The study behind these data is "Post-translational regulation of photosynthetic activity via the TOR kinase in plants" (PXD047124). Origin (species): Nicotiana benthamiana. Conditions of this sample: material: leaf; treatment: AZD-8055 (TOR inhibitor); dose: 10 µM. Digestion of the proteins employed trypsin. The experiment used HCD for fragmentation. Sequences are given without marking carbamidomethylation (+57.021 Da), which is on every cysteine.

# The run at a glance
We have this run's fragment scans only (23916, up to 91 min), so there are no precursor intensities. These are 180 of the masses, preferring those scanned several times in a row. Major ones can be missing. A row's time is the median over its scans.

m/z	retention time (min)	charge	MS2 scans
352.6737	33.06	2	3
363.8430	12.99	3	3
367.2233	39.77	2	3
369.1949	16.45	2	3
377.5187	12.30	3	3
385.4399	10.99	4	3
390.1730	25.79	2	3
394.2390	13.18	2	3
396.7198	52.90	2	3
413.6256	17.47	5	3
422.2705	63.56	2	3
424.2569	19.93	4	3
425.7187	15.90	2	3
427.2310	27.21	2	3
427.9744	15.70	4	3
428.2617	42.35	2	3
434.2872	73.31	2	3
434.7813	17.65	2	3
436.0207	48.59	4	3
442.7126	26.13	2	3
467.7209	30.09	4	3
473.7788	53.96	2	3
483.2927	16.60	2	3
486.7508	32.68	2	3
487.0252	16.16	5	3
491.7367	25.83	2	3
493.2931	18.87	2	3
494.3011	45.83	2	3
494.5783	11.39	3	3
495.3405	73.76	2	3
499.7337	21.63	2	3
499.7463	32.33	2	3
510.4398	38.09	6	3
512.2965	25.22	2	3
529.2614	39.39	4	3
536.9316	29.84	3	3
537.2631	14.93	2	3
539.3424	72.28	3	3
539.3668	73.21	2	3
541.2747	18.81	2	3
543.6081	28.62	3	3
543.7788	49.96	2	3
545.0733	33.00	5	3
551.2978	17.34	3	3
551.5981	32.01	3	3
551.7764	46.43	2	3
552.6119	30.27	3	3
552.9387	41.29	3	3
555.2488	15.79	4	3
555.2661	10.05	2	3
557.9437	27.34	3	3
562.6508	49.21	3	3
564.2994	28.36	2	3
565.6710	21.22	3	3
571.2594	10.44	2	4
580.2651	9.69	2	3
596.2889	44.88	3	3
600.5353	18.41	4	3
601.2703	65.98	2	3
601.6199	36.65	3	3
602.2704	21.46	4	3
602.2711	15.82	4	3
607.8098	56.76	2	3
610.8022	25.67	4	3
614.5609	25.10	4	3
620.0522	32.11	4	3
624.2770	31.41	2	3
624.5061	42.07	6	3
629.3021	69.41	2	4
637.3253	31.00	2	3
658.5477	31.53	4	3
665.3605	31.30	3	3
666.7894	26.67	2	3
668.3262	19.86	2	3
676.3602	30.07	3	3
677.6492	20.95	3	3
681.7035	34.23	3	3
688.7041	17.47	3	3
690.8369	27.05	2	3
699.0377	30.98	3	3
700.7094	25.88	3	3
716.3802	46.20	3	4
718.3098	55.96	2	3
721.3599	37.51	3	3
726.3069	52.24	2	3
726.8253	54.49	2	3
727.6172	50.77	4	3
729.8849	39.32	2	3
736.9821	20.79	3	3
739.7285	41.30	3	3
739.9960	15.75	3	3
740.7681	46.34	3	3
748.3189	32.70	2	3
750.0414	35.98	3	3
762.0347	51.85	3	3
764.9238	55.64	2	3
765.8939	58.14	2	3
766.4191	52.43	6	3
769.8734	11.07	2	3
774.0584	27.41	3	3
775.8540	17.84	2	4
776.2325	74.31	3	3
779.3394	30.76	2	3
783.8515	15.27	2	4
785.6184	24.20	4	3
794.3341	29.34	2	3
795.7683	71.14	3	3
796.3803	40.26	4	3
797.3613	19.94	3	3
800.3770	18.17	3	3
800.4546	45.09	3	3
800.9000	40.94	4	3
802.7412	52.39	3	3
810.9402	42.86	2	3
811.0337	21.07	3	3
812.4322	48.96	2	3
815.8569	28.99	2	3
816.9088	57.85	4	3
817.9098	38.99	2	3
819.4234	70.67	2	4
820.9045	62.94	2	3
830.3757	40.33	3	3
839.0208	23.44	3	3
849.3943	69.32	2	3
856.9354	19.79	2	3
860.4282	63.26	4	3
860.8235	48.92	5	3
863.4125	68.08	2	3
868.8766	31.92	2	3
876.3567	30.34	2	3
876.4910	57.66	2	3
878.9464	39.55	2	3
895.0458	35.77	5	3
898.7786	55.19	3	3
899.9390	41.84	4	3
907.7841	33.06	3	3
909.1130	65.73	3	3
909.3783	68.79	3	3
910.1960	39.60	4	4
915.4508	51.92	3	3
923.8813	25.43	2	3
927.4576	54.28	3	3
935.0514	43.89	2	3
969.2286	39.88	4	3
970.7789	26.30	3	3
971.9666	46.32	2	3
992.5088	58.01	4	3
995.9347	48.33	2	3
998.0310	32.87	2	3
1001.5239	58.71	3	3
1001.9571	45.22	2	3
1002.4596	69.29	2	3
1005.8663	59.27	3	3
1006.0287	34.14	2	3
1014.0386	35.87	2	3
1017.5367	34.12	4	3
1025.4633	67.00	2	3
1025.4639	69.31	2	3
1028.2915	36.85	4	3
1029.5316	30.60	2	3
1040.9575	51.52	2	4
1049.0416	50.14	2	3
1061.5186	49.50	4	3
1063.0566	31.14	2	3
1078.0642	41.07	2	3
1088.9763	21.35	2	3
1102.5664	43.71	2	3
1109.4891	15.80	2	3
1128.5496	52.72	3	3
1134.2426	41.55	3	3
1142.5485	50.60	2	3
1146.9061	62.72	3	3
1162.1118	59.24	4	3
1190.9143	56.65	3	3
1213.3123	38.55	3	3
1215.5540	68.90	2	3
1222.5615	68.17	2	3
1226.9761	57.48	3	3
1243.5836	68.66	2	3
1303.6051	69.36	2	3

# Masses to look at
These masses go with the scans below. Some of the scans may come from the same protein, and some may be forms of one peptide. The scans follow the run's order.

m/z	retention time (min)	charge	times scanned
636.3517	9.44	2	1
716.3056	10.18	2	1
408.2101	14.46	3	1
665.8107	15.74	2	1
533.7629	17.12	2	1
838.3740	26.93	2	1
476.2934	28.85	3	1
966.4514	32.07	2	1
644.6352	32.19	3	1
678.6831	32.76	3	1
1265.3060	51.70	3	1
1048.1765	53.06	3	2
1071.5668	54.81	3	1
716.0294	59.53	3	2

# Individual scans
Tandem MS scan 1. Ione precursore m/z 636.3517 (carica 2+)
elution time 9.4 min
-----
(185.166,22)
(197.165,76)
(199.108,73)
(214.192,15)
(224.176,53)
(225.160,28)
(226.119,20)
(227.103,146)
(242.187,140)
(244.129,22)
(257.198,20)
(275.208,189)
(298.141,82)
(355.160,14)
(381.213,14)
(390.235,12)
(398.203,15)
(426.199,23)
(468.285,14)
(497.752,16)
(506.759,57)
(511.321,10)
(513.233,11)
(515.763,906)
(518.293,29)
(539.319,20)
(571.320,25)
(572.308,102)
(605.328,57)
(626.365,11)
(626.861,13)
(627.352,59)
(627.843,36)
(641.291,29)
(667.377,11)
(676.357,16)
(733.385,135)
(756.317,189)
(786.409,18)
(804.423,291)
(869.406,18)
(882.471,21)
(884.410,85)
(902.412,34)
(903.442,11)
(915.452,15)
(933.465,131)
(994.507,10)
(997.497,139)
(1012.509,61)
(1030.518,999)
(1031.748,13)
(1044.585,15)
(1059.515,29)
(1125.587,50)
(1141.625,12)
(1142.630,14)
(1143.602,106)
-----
Fragment assignments:
  275.21 y2+
  390.24 y3+
  518.29 y5+
  605.33 y6+
  676.36 y7+
  733.39 y8+
  804.42 y9+
  933.47 y10+
  1030.52 y11+
  515.76 y11++
  242.19 b2+
  468.29 b4+
  539.32 b5+
  667.38 b7+
  882.47 b10+
  997.50 b11+
  1125.59 b12+
  257.20 y2-H2O+
  786.41 y9-H2O+
  915.45 y10-H2O+
  1012.51 y11-H2O+
  506.76 y11-H2O++
  224.18 b2-H2O+
  225.16 b2-NH3+
  214.19 a2+
  627.35 p-H2O++
  627.84 p-NH3++
  199.11 PE-CO internal
  227.10 PE internal
  244.13 DK internal
  298.14 PEA internal
  355.16 PEAG internal
  426.20 PEAGA internal
  513.23 PEAGAS internal
Matches: {"LKPEAGASGADKK": 0.75}

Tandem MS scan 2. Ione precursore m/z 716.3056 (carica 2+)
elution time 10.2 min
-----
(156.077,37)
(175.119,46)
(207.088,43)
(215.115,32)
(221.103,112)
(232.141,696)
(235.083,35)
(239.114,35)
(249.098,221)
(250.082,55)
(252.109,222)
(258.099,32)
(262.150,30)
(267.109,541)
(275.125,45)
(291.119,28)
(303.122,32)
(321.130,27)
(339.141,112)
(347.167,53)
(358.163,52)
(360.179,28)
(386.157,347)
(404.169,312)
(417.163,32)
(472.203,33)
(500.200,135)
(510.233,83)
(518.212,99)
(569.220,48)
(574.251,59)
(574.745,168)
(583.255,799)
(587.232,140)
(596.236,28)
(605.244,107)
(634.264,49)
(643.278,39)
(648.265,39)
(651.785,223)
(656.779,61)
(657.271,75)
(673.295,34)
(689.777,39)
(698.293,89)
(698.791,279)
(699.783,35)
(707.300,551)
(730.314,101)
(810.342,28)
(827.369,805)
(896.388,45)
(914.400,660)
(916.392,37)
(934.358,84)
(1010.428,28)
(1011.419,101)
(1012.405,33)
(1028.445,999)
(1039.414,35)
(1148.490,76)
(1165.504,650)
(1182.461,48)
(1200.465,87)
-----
Fragment assignments:
  175.12 y1+
  232.14 y2+
  347.17 y3+
  510.23 y4+
  673.30 y5+
  730.31 y6+
  827.37 y7+
  914.40 y8+
  1028.45 y9+
  1165.50 y10+
  583.26 y10++
  651.79 y11++
  267.11 b2+
  404.17 b3+
  518.21 b4+
  605.24 b5+
  1200.47 b10+
  215.12 y2-NH3+
  810.34 y7-NH3+
  896.39 y8-H2O+
  1010.43 y9-H2O+
  1011.42 y9-NH3+
  574.25 y10-H2O++
  574.75 y10-NH3++
  643.28 y11-NH3++
  249.10 b2-H2O+
  386.16 b3-H2O+
  500.20 b4-H2O+
  587.23 b5-H2O+
  1182.46 b10-H2O+
  239.11 a2+
  707.30 p-H2O++
  252.11 HN internal
  275.13 HH internal
  321.13 HNS-H2O internal
  339.14 HNS internal
  596.24 PGYYD internal
Matches: {"EHHNSPGYYDGR": 0.75}

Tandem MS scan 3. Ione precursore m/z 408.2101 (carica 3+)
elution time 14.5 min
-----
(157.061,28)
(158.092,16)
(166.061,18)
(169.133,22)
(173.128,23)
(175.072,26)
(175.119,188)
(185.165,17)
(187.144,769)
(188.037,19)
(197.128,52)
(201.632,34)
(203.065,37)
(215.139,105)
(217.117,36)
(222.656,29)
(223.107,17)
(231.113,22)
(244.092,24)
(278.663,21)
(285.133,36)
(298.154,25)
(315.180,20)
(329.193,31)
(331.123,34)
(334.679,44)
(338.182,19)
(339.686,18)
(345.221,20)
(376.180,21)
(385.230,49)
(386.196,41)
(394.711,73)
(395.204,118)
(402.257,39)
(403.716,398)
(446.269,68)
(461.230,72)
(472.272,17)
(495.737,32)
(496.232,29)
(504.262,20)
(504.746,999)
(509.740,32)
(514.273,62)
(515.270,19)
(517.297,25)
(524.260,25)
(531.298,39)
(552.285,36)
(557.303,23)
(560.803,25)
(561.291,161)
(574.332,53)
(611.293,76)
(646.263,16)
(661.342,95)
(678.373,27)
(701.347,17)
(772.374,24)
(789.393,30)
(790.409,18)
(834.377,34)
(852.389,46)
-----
Fragment assignments:
  175.12 y1+
  402.26 y3+
  201.63 y3++
  531.30 y4+
  678.37 y5+
  339.69 y5++
  403.72 y6++
  461.23 y7++
  504.75 y8++
  561.29 y9++
  215.14 b2+
  158.09 y1-NH3+
  385.23 y3-NH3+
  514.27 y4-NH3+
  661.34 y5-NH3+
  789.39 y6-NH3+
  394.71 y6-H2O++
  395.20 y6-NH3++
  495.74 y8-H2O++
  496.23 y8-NH3++
  552.29 y9-H2O++
  197.13 b2-H2O+
  187.14 a2+
  175.07 SD-CO internal
  203.07 SD internal
  244.09 DQ internal
  331.12 SDQ internal
Matches: {"TLSDQFEARR": 0.99}
Source protein: Ribosomal protein L19 (LOC104224431, A0A1U7WJF7, Nicotiana sylvestris)

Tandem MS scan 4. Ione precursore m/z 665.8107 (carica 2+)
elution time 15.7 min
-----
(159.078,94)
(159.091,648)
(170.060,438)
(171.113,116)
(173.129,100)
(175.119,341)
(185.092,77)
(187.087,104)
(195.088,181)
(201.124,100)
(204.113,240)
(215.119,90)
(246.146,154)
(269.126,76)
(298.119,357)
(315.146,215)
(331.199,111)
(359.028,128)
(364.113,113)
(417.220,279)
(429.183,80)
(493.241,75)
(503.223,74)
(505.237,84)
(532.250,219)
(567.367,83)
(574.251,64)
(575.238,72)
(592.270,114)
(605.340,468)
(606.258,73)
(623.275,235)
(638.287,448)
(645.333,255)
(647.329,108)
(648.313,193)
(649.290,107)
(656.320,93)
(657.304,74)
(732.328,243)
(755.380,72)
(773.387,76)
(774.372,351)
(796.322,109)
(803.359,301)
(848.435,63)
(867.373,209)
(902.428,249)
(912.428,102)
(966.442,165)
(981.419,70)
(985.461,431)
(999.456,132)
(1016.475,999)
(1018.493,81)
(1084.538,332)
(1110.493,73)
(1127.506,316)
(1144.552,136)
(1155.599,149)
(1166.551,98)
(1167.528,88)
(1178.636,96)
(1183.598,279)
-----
Fragment assignments:
  175.12 y1+
  417.22 y4+
  532.25 y5+
  645.33 y6+
  774.37 y7+
  902.43 y8+
  1016.48 y9+
  315.15 b2+
  429.18 b3+
  999.46 y9-NH3+
  1127.51 y10-NH3+
  298.12 b2-NH3+
  657.30 p-NH3++
  159.09 immonium W
Matches: {"WQNQELDANGR": 0.99}
Source protein: Xyloglucan endotransglucosylase/hydrolase (LOC104216637, A0A1U7VAI7, Nicotiana sylvestris)

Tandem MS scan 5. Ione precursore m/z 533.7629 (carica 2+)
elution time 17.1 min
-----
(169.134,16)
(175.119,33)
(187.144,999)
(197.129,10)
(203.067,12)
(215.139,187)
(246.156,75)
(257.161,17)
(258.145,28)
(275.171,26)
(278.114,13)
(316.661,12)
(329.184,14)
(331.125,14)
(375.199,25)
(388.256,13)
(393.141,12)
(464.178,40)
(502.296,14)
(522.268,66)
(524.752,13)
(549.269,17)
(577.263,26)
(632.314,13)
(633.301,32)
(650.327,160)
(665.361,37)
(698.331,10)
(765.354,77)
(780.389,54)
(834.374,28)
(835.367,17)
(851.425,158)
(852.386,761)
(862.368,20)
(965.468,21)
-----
Relative to scan 3, this peptide measures about 156.10 Da lighter. The peaks in common include that scan's b2+ and y1+. Shifted by that mass: scan 3's y3+ to 246.16 (y2+ here), y4+ to 375.20 (y3+ here), y5+ to 522.27 (y4+ here).
Fragment assignments:
  175.12 y1+
  246.16 y2+
  375.20 y3+
  522.27 y4+
  650.33 y5+
  765.35 y6+
  852.39 y7+
  965.47 y8+
  215.14 b2+
  632.31 y5-H2O+
  633.30 y5-NH3+
  316.66 y5-H2O++
  834.37 y7-H2O+
  835.37 y7-NH3+
  197.13 b2-H2O+
  187.14 a2+
  524.75 p-H2O++
  203.07 SD internal
  331.13 SDQ internal
Matches: {"TLSDQFEAR": 0.99}
Source protein: Ribosomal protein L19 (LOC104224431, A0A1U7WJF7, Nicotiana sylvestris)

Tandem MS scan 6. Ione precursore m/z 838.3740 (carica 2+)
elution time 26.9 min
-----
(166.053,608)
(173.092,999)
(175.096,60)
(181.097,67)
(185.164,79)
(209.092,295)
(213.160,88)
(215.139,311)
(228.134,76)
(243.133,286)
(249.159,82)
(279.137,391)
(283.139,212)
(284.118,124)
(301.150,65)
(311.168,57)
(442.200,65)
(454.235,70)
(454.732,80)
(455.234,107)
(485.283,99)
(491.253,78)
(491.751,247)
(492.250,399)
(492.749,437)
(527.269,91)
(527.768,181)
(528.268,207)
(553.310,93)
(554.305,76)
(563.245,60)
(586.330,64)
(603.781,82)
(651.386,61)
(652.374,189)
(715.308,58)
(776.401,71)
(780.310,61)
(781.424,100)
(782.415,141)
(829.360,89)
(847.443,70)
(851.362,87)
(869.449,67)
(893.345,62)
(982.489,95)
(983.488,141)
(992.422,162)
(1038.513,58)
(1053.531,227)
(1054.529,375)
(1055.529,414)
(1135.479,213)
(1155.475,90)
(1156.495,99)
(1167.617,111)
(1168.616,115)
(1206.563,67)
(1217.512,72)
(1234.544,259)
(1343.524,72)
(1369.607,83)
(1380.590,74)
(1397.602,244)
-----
Fragment assignments: no ion series assigned
Matches: unidentified

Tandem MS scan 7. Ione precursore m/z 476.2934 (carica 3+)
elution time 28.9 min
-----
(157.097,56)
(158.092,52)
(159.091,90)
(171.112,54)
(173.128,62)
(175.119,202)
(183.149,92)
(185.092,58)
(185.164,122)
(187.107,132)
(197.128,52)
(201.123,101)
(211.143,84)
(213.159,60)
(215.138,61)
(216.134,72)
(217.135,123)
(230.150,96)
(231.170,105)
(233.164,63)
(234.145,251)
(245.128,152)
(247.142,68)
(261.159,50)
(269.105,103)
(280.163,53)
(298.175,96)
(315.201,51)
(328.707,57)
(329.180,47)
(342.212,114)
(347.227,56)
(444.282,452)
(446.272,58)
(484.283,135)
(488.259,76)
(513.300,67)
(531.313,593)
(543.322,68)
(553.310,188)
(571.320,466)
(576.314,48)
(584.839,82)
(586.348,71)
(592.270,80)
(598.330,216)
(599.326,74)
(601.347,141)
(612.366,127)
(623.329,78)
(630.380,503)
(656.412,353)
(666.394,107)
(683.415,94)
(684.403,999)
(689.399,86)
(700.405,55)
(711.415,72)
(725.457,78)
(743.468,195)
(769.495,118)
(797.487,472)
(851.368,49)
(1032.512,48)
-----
Fragment assignments:
  234.15 y2+
  347.23 y3+
  444.28 y4+
  531.31 y5+
  630.38 y6+
  743.47 y7+
  586.35 y11++
  484.28 b4+
  571.32 b5+
  684.40 b6+
  797.49 b7+
  216.13 y2-H2O+
  513.30 y5-H2O+
  612.37 y6-H2O+
  725.46 y7-H2O+
  553.31 b5-H2O+
  666.39 b6-H2O+
  543.32 a5+
  656.41 a6+
  769.50 a7+
  157.10 SP-CO internal
  173.13 SL-CO internal
  183.15 PI-CO internal
  185.09 SP internal
  185.16 LV-CO internal
  187.11 VS internal
  201.12 SL internal
  211.14 PI internal
  213.16 LV internal
  280.16 SPI-H2O internal
  298.18 SPI internal
Matches: {"VRVESLLVSPISK": 0.99}
Source protein: RNA helicase (LOC104224708, A0A1U7W7U4, Nicotiana sylvestris)

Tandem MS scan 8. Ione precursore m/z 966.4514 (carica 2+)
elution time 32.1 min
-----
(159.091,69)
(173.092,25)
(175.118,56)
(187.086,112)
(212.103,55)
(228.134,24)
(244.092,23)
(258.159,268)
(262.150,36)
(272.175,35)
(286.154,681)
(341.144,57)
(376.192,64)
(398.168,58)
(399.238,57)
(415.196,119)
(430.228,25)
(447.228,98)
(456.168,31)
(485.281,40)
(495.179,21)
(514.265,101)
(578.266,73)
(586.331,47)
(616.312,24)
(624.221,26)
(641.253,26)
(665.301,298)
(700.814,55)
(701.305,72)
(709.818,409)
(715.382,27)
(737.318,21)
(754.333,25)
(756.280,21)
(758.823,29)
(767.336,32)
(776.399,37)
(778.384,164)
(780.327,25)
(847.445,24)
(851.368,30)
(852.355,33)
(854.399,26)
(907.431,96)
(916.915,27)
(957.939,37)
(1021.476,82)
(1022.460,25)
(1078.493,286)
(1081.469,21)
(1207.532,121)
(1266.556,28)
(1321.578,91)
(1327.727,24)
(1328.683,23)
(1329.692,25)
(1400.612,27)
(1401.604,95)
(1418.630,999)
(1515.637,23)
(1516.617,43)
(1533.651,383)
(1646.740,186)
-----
Fragment assignments:
  175.12 y1+
  262.15 y2+
  376.19 y3+
  447.23 y4+
  578.27 y5+
  665.30 y6+
  778.38 y7+
  907.43 y8+
  1021.48 y9+
  1078.49 y10+
  1207.53 y11+
  1321.58 y12+
  1418.63 y13+
  709.82 y13++
  1533.65 y14+
  767.34 y14++
  1646.74 y15+
  916.92 y16++
  286.15 b2+
  399.24 b3+
  514.27 b4+
  854.40 b7+
  1400.61 y13-H2O+
  1401.60 y13-NH3+
  700.81 y13-H2O++
  701.31 y13-NH3++
  1515.64 y14-H2O+
  1516.62 y14-NH3+
  758.82 y14-NH3++
  258.16 a2+
  957.94 p-NH3++
  212.10 PN internal
  244.09 NE internal
  341.14 PNE internal
  398.17 PNEG internal
  415.20 WLD internal
  456.17 DPNE internal
  641.25 PNEGNE internal
  159.09 immonium W
Matches: {"VWLDPNEGNEISMANSR": 0.99}
Source protein: Ribosomal protein L19 (LOC104224431, A0A1U7WJF7, Nicotiana sylvestris)

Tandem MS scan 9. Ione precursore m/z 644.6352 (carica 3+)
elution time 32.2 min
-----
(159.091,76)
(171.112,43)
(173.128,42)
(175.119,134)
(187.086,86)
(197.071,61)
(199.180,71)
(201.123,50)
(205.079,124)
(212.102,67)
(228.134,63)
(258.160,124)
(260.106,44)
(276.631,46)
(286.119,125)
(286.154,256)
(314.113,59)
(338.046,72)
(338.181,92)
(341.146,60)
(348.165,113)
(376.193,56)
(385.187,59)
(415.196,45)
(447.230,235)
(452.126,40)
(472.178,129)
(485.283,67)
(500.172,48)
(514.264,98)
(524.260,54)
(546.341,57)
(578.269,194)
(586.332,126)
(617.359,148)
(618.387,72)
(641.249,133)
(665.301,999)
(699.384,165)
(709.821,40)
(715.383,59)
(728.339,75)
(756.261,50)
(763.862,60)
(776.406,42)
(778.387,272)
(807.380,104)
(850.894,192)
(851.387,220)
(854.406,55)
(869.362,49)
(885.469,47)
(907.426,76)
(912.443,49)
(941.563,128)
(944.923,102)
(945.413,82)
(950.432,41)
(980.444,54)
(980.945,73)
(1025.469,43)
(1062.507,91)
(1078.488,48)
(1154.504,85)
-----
Same neutral mass as scan 8, at another charge and at about the same time. The peaks in common include that scan's y3+, y4+, y5+, y6+, y7+, y8+, y10+ and y13++.
Fragment assignments:
  175.12 y1+
  376.19 y3+
  447.23 y4+
  578.27 y5+
  665.30 y6+
  778.39 y7+
  907.43 y8+
  1078.49 y10+
  709.82 y13++
  286.15 b2+
  514.26 b4+
  854.41 b7+
  1025.47 b9+
  1154.50 b10+
  258.16 a2+
  173.13 IS-CO internal
  201.12 IS internal
  212.10 PN internal
  341.15 PNE internal
  415.20 WLD internal
  641.25 PNEGNE internal
  159.09 immonium W
Matches: {"VWLDPNEGNEISMANSR": 0.99}
Source protein: Ribosomal protein L19 (LOC104224431, A0A1U7WJF7, Nicotiana sylvestris)

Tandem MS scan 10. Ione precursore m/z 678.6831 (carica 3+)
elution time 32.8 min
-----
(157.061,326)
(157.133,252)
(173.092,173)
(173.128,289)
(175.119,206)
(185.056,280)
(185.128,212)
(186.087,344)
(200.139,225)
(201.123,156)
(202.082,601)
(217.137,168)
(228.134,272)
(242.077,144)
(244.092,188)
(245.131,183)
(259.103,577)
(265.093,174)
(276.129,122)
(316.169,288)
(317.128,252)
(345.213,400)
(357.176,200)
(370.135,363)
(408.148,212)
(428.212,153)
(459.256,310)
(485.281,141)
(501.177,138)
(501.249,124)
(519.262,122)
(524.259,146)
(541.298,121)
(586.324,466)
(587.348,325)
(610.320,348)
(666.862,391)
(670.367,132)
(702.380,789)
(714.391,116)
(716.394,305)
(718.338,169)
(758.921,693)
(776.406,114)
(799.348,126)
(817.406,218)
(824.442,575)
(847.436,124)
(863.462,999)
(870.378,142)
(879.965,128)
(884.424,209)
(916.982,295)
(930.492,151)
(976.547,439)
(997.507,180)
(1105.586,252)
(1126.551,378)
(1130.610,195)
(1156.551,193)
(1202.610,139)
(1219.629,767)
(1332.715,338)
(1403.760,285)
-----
Fragment assignments:
  345.21 y3+
  459.26 y4+
  587.35 y5+
  716.39 y6+
  863.46 y7+
  976.55 y8+
  1105.59 y9+
  1219.63 y10+
  610.32 y10++
  1332.72 y11+
  666.86 y11++
  1403.76 y12+
  702.38 y12++
  758.92 y13++
  824.44 y14++
  916.98 y16++
  202.08 b2+
  259.10 b3+
  1202.61 y10-NH3+
  879.97 y15-NH3++
  185.06 b2-NH3+
  242.08 b3-NH3+
  370.14 b4-NH3+
  501.18 b5-NH3+
  157.13 LA-CO internal
  185.13 LA internal
  186.09 GQ internal
  200.14 IN-CO internal
  217.14 ML-CO internal
  228.13 IN internal
  244.09 NE internal
  245.13 ML internal
  316.17 MLA internal
  317.13 GQM internal
  357.18 INE internal
  428.21 AINE internal
Matches: {"SNGQMLAINEIFEKNPTK": 0.99}
Source protein: 60S ribosomal protein L18a (LOC104210311, A0A1U7V5H1, Nicotiana sylvestris)

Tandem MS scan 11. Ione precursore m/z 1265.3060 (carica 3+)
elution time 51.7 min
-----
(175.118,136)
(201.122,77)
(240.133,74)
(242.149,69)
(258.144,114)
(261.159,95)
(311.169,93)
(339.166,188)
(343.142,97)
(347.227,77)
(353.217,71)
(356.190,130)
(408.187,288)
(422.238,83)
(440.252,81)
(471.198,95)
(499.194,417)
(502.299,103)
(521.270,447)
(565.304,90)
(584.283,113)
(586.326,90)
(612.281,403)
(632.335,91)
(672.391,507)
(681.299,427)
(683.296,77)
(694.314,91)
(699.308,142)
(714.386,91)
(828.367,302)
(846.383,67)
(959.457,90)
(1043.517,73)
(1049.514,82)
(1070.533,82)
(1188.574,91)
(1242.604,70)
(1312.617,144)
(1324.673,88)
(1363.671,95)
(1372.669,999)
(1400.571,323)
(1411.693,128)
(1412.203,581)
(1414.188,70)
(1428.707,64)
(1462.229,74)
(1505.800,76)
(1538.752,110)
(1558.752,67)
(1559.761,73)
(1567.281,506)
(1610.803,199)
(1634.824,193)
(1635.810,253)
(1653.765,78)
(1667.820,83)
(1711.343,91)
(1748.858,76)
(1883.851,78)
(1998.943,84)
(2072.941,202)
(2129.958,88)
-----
Fragment assignments: no ion series assigned
Matches: no reliable match

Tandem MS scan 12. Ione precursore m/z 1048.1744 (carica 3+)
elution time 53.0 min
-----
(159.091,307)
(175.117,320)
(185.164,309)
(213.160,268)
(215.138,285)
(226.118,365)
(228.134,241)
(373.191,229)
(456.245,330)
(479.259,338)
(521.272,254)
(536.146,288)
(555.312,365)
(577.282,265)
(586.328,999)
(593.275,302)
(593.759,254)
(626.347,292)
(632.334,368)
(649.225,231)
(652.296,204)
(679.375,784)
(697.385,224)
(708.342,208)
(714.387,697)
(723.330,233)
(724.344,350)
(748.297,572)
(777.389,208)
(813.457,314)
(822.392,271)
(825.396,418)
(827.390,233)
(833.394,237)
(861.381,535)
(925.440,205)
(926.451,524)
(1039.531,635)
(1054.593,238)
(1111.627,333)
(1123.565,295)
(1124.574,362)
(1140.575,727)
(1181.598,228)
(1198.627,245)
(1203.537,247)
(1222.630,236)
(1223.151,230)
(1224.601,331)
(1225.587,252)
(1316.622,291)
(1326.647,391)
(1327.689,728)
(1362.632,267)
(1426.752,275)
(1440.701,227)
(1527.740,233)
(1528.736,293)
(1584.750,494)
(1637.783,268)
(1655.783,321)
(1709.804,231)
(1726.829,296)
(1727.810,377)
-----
Fragment assignments:
  577.28 y5+
  724.34 y6+
  825.40 y7+
  926.45 y8+
  1039.53 y9+
  1140.58 y10+
  1326.65 y11+
  1440.70 y12+
  1527.74 y13+
  1584.75 y14+
  1655.78 y15+
  1726.83 y16+
  213.16 b2+
  373.19 b3+
  748.30 b6+
  861.38 b7+
  1203.54 b11+
  1316.62 b12+
  1123.57 y10-NH3+
  1637.78 y15-H2O+
  1709.80 y16-NH3+
  185.16 a2+
  833.39 a7+
  456.25 PSSAL internal
  536.15 CMDE internal
  555.31 PSSALV internal
  159.09 immonium W
  1124.57 y10-NH3+ 13C
  1528.74 y13+ 13C
Matches: {"VICMDEIPSSALVAAGSNWTLTTFSDVEK at M+1": 0.99}
Source protein: Long chain acyl-CoA synthetase 9, chloroplastic (LOC107832835, A0A1S4DS12, Nicotiana tabacum)

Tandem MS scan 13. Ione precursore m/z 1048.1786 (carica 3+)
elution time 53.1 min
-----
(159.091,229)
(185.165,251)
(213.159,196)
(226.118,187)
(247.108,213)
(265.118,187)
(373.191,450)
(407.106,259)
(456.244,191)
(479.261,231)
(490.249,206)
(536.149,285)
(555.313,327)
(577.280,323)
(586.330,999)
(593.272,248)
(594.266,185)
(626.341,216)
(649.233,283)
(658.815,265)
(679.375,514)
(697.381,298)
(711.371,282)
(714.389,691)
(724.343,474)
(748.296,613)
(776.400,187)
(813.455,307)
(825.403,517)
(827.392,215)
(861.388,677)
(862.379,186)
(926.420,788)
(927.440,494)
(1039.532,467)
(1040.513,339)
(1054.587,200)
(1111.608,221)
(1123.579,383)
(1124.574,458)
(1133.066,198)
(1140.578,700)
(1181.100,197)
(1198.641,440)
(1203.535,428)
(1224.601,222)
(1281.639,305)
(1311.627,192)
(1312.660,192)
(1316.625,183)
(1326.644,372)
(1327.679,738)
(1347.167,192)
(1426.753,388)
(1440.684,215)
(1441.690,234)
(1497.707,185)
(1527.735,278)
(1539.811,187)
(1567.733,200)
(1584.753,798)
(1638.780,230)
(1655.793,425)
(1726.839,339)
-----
Fragment assignments:
  490.25 y4+
  577.28 y5+
  724.34 y6+
  825.40 y7+
  1039.53 y9+
  1140.58 y10+
  1326.64 y11+
  1440.68 y12+
  1527.74 y13+
  1584.75 y14+
  1655.79 y15+
  1726.84 y16+
  213.16 b2+
  373.19 b3+
  748.30 b6+
  861.39 b7+
  1203.54 b11+
  1316.63 b12+
  1567.73 y14-NH3+
  1638.78 y15-NH3+
  1040.51 y20-NH3++
  185.17 a2+
  407.11 CMD internal
  456.24 PSSAL internal
  536.15 CMDE internal
  555.31 PSSALV internal
  159.09 immonium W
  1441.69 y12+ 13C
Matches: {"VICMDEIPSSALVAAGSNWTLTTFSDVEK at M+1": 0.99}
Source protein: Long chain acyl-CoA synthetase 9, chloroplastic (LOC107832835, A0A1S4DS12, Nicotiana tabacum)

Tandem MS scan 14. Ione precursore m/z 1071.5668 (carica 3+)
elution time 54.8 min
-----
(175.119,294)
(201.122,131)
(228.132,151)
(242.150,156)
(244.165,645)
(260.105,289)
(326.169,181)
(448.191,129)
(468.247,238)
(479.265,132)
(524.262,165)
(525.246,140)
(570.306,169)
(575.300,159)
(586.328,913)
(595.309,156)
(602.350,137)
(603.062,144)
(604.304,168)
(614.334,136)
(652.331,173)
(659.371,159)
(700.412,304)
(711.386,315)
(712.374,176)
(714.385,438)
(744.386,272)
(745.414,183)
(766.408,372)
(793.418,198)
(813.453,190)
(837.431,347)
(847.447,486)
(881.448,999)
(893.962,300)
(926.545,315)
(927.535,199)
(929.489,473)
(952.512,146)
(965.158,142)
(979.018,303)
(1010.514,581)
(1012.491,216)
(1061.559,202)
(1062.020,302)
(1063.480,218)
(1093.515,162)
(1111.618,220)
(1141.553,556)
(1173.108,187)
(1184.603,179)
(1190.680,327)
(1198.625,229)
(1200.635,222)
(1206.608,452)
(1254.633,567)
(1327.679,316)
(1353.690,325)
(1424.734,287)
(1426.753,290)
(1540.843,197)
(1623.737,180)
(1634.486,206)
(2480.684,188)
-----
Fragment assignments:
  244.17 y2+
  602.35 y6+
  659.37 y7+
  847.45 y9+
  1010.51 y10+
  1141.55 y11+
  1254.63 y12+
  1353.69 y13+
  1424.73 y14+
  570.31 b5+
  766.41 b7+
  881.45 b8+
  1093.52 b10+
  1206.61 b11+
  652.33 b12++
  744.39 b14++
  837.43 b16++
  893.96 b17++
  929.49 b18++
  979.02 b19++
  326.17 PDL internal
  468.25 PLAAD internal
Matches: {"LGRENPVDPDLPLAADIAVIMYTSGSTGLPK at M+2": 0.99}
Source protein: Long chain acyl-CoA synthetase 9, chloroplastic (LOC107832835, A0A1S4DS12, Nicotiana tabacum)

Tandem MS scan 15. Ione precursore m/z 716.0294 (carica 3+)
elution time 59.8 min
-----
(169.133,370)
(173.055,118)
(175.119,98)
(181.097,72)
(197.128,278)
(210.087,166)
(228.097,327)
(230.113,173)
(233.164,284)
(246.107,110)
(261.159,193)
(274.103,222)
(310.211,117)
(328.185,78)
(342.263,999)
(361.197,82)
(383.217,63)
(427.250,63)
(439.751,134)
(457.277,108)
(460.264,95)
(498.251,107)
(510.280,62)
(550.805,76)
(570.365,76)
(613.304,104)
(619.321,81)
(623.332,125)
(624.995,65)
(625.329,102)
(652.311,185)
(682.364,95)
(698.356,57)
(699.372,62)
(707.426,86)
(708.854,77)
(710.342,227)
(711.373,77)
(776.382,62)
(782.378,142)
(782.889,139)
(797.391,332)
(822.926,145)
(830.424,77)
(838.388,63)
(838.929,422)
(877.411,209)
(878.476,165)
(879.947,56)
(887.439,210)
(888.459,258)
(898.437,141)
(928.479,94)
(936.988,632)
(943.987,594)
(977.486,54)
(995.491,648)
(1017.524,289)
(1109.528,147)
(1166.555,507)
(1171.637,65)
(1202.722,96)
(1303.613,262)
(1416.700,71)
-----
Fragment assignments: no ion series assigned
Matches: no confident match

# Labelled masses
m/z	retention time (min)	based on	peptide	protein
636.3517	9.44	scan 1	LKPEAGASGADKK (uncertain)	-
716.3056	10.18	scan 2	EHHNSPGYYDGR (uncertain)	-
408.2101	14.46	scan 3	TLSDQFEARR	Ribosomal protein L19 (A0A1U7WJF7)
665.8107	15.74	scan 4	WQNQELDANGR	Xyloglucan endotransglucosylase/hydrolase (A0A1U7VAI7)
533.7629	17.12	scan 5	TLSDQFEAR	Ribosomal protein L19 (A0A1U7WJF7)
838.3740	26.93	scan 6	unassigned	-
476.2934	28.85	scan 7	VRVESLLVSPISK	RNA helicase (A0A1U7W7U4)
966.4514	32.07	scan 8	VWLDPNEGNEISMANSR	Ribosomal protein L19 (A0A1U7WJF7)
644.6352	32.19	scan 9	VWLDPNEGNEISMANSR	Ribosomal protein L19 (A0A1U7WJF7)
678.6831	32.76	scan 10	SNGQMLAINEIFEKNPTK	60S ribosomal protein L18a (A0A1U7V5H1)
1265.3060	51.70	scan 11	unassigned	-
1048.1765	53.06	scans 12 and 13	VICMDEIPSSALVAAGSNWTLTTFSDVEK at M+1	Long chain acyl-CoA synthetase 9, chloroplastic (A0A1S4DS12)
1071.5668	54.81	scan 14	LGRENPVDPDLPLAADIAVIMYTSGSTGLPK at M+2	Long chain acyl-CoA synthetase 9, chloroplastic (A0A1S4DS12)
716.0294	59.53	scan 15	unassigned	-

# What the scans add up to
- Scans 3, 5, 8 and 9: 3 peptides of Ribosomal protein L19 (LOC104224431, A0A1U7WJF7, Nicotiana sylvestris). These scans cover residues 22-38 and 154-163 of its 214 residues.
- Scans 12, 13 and 14: 2 peptides of Long chain acyl-CoA synthetase 9, chloroplastic (LOC107832835, A0A1S4DS12, Nicotiana tabacum). These scans cover residues 205-264 of its 695 residues.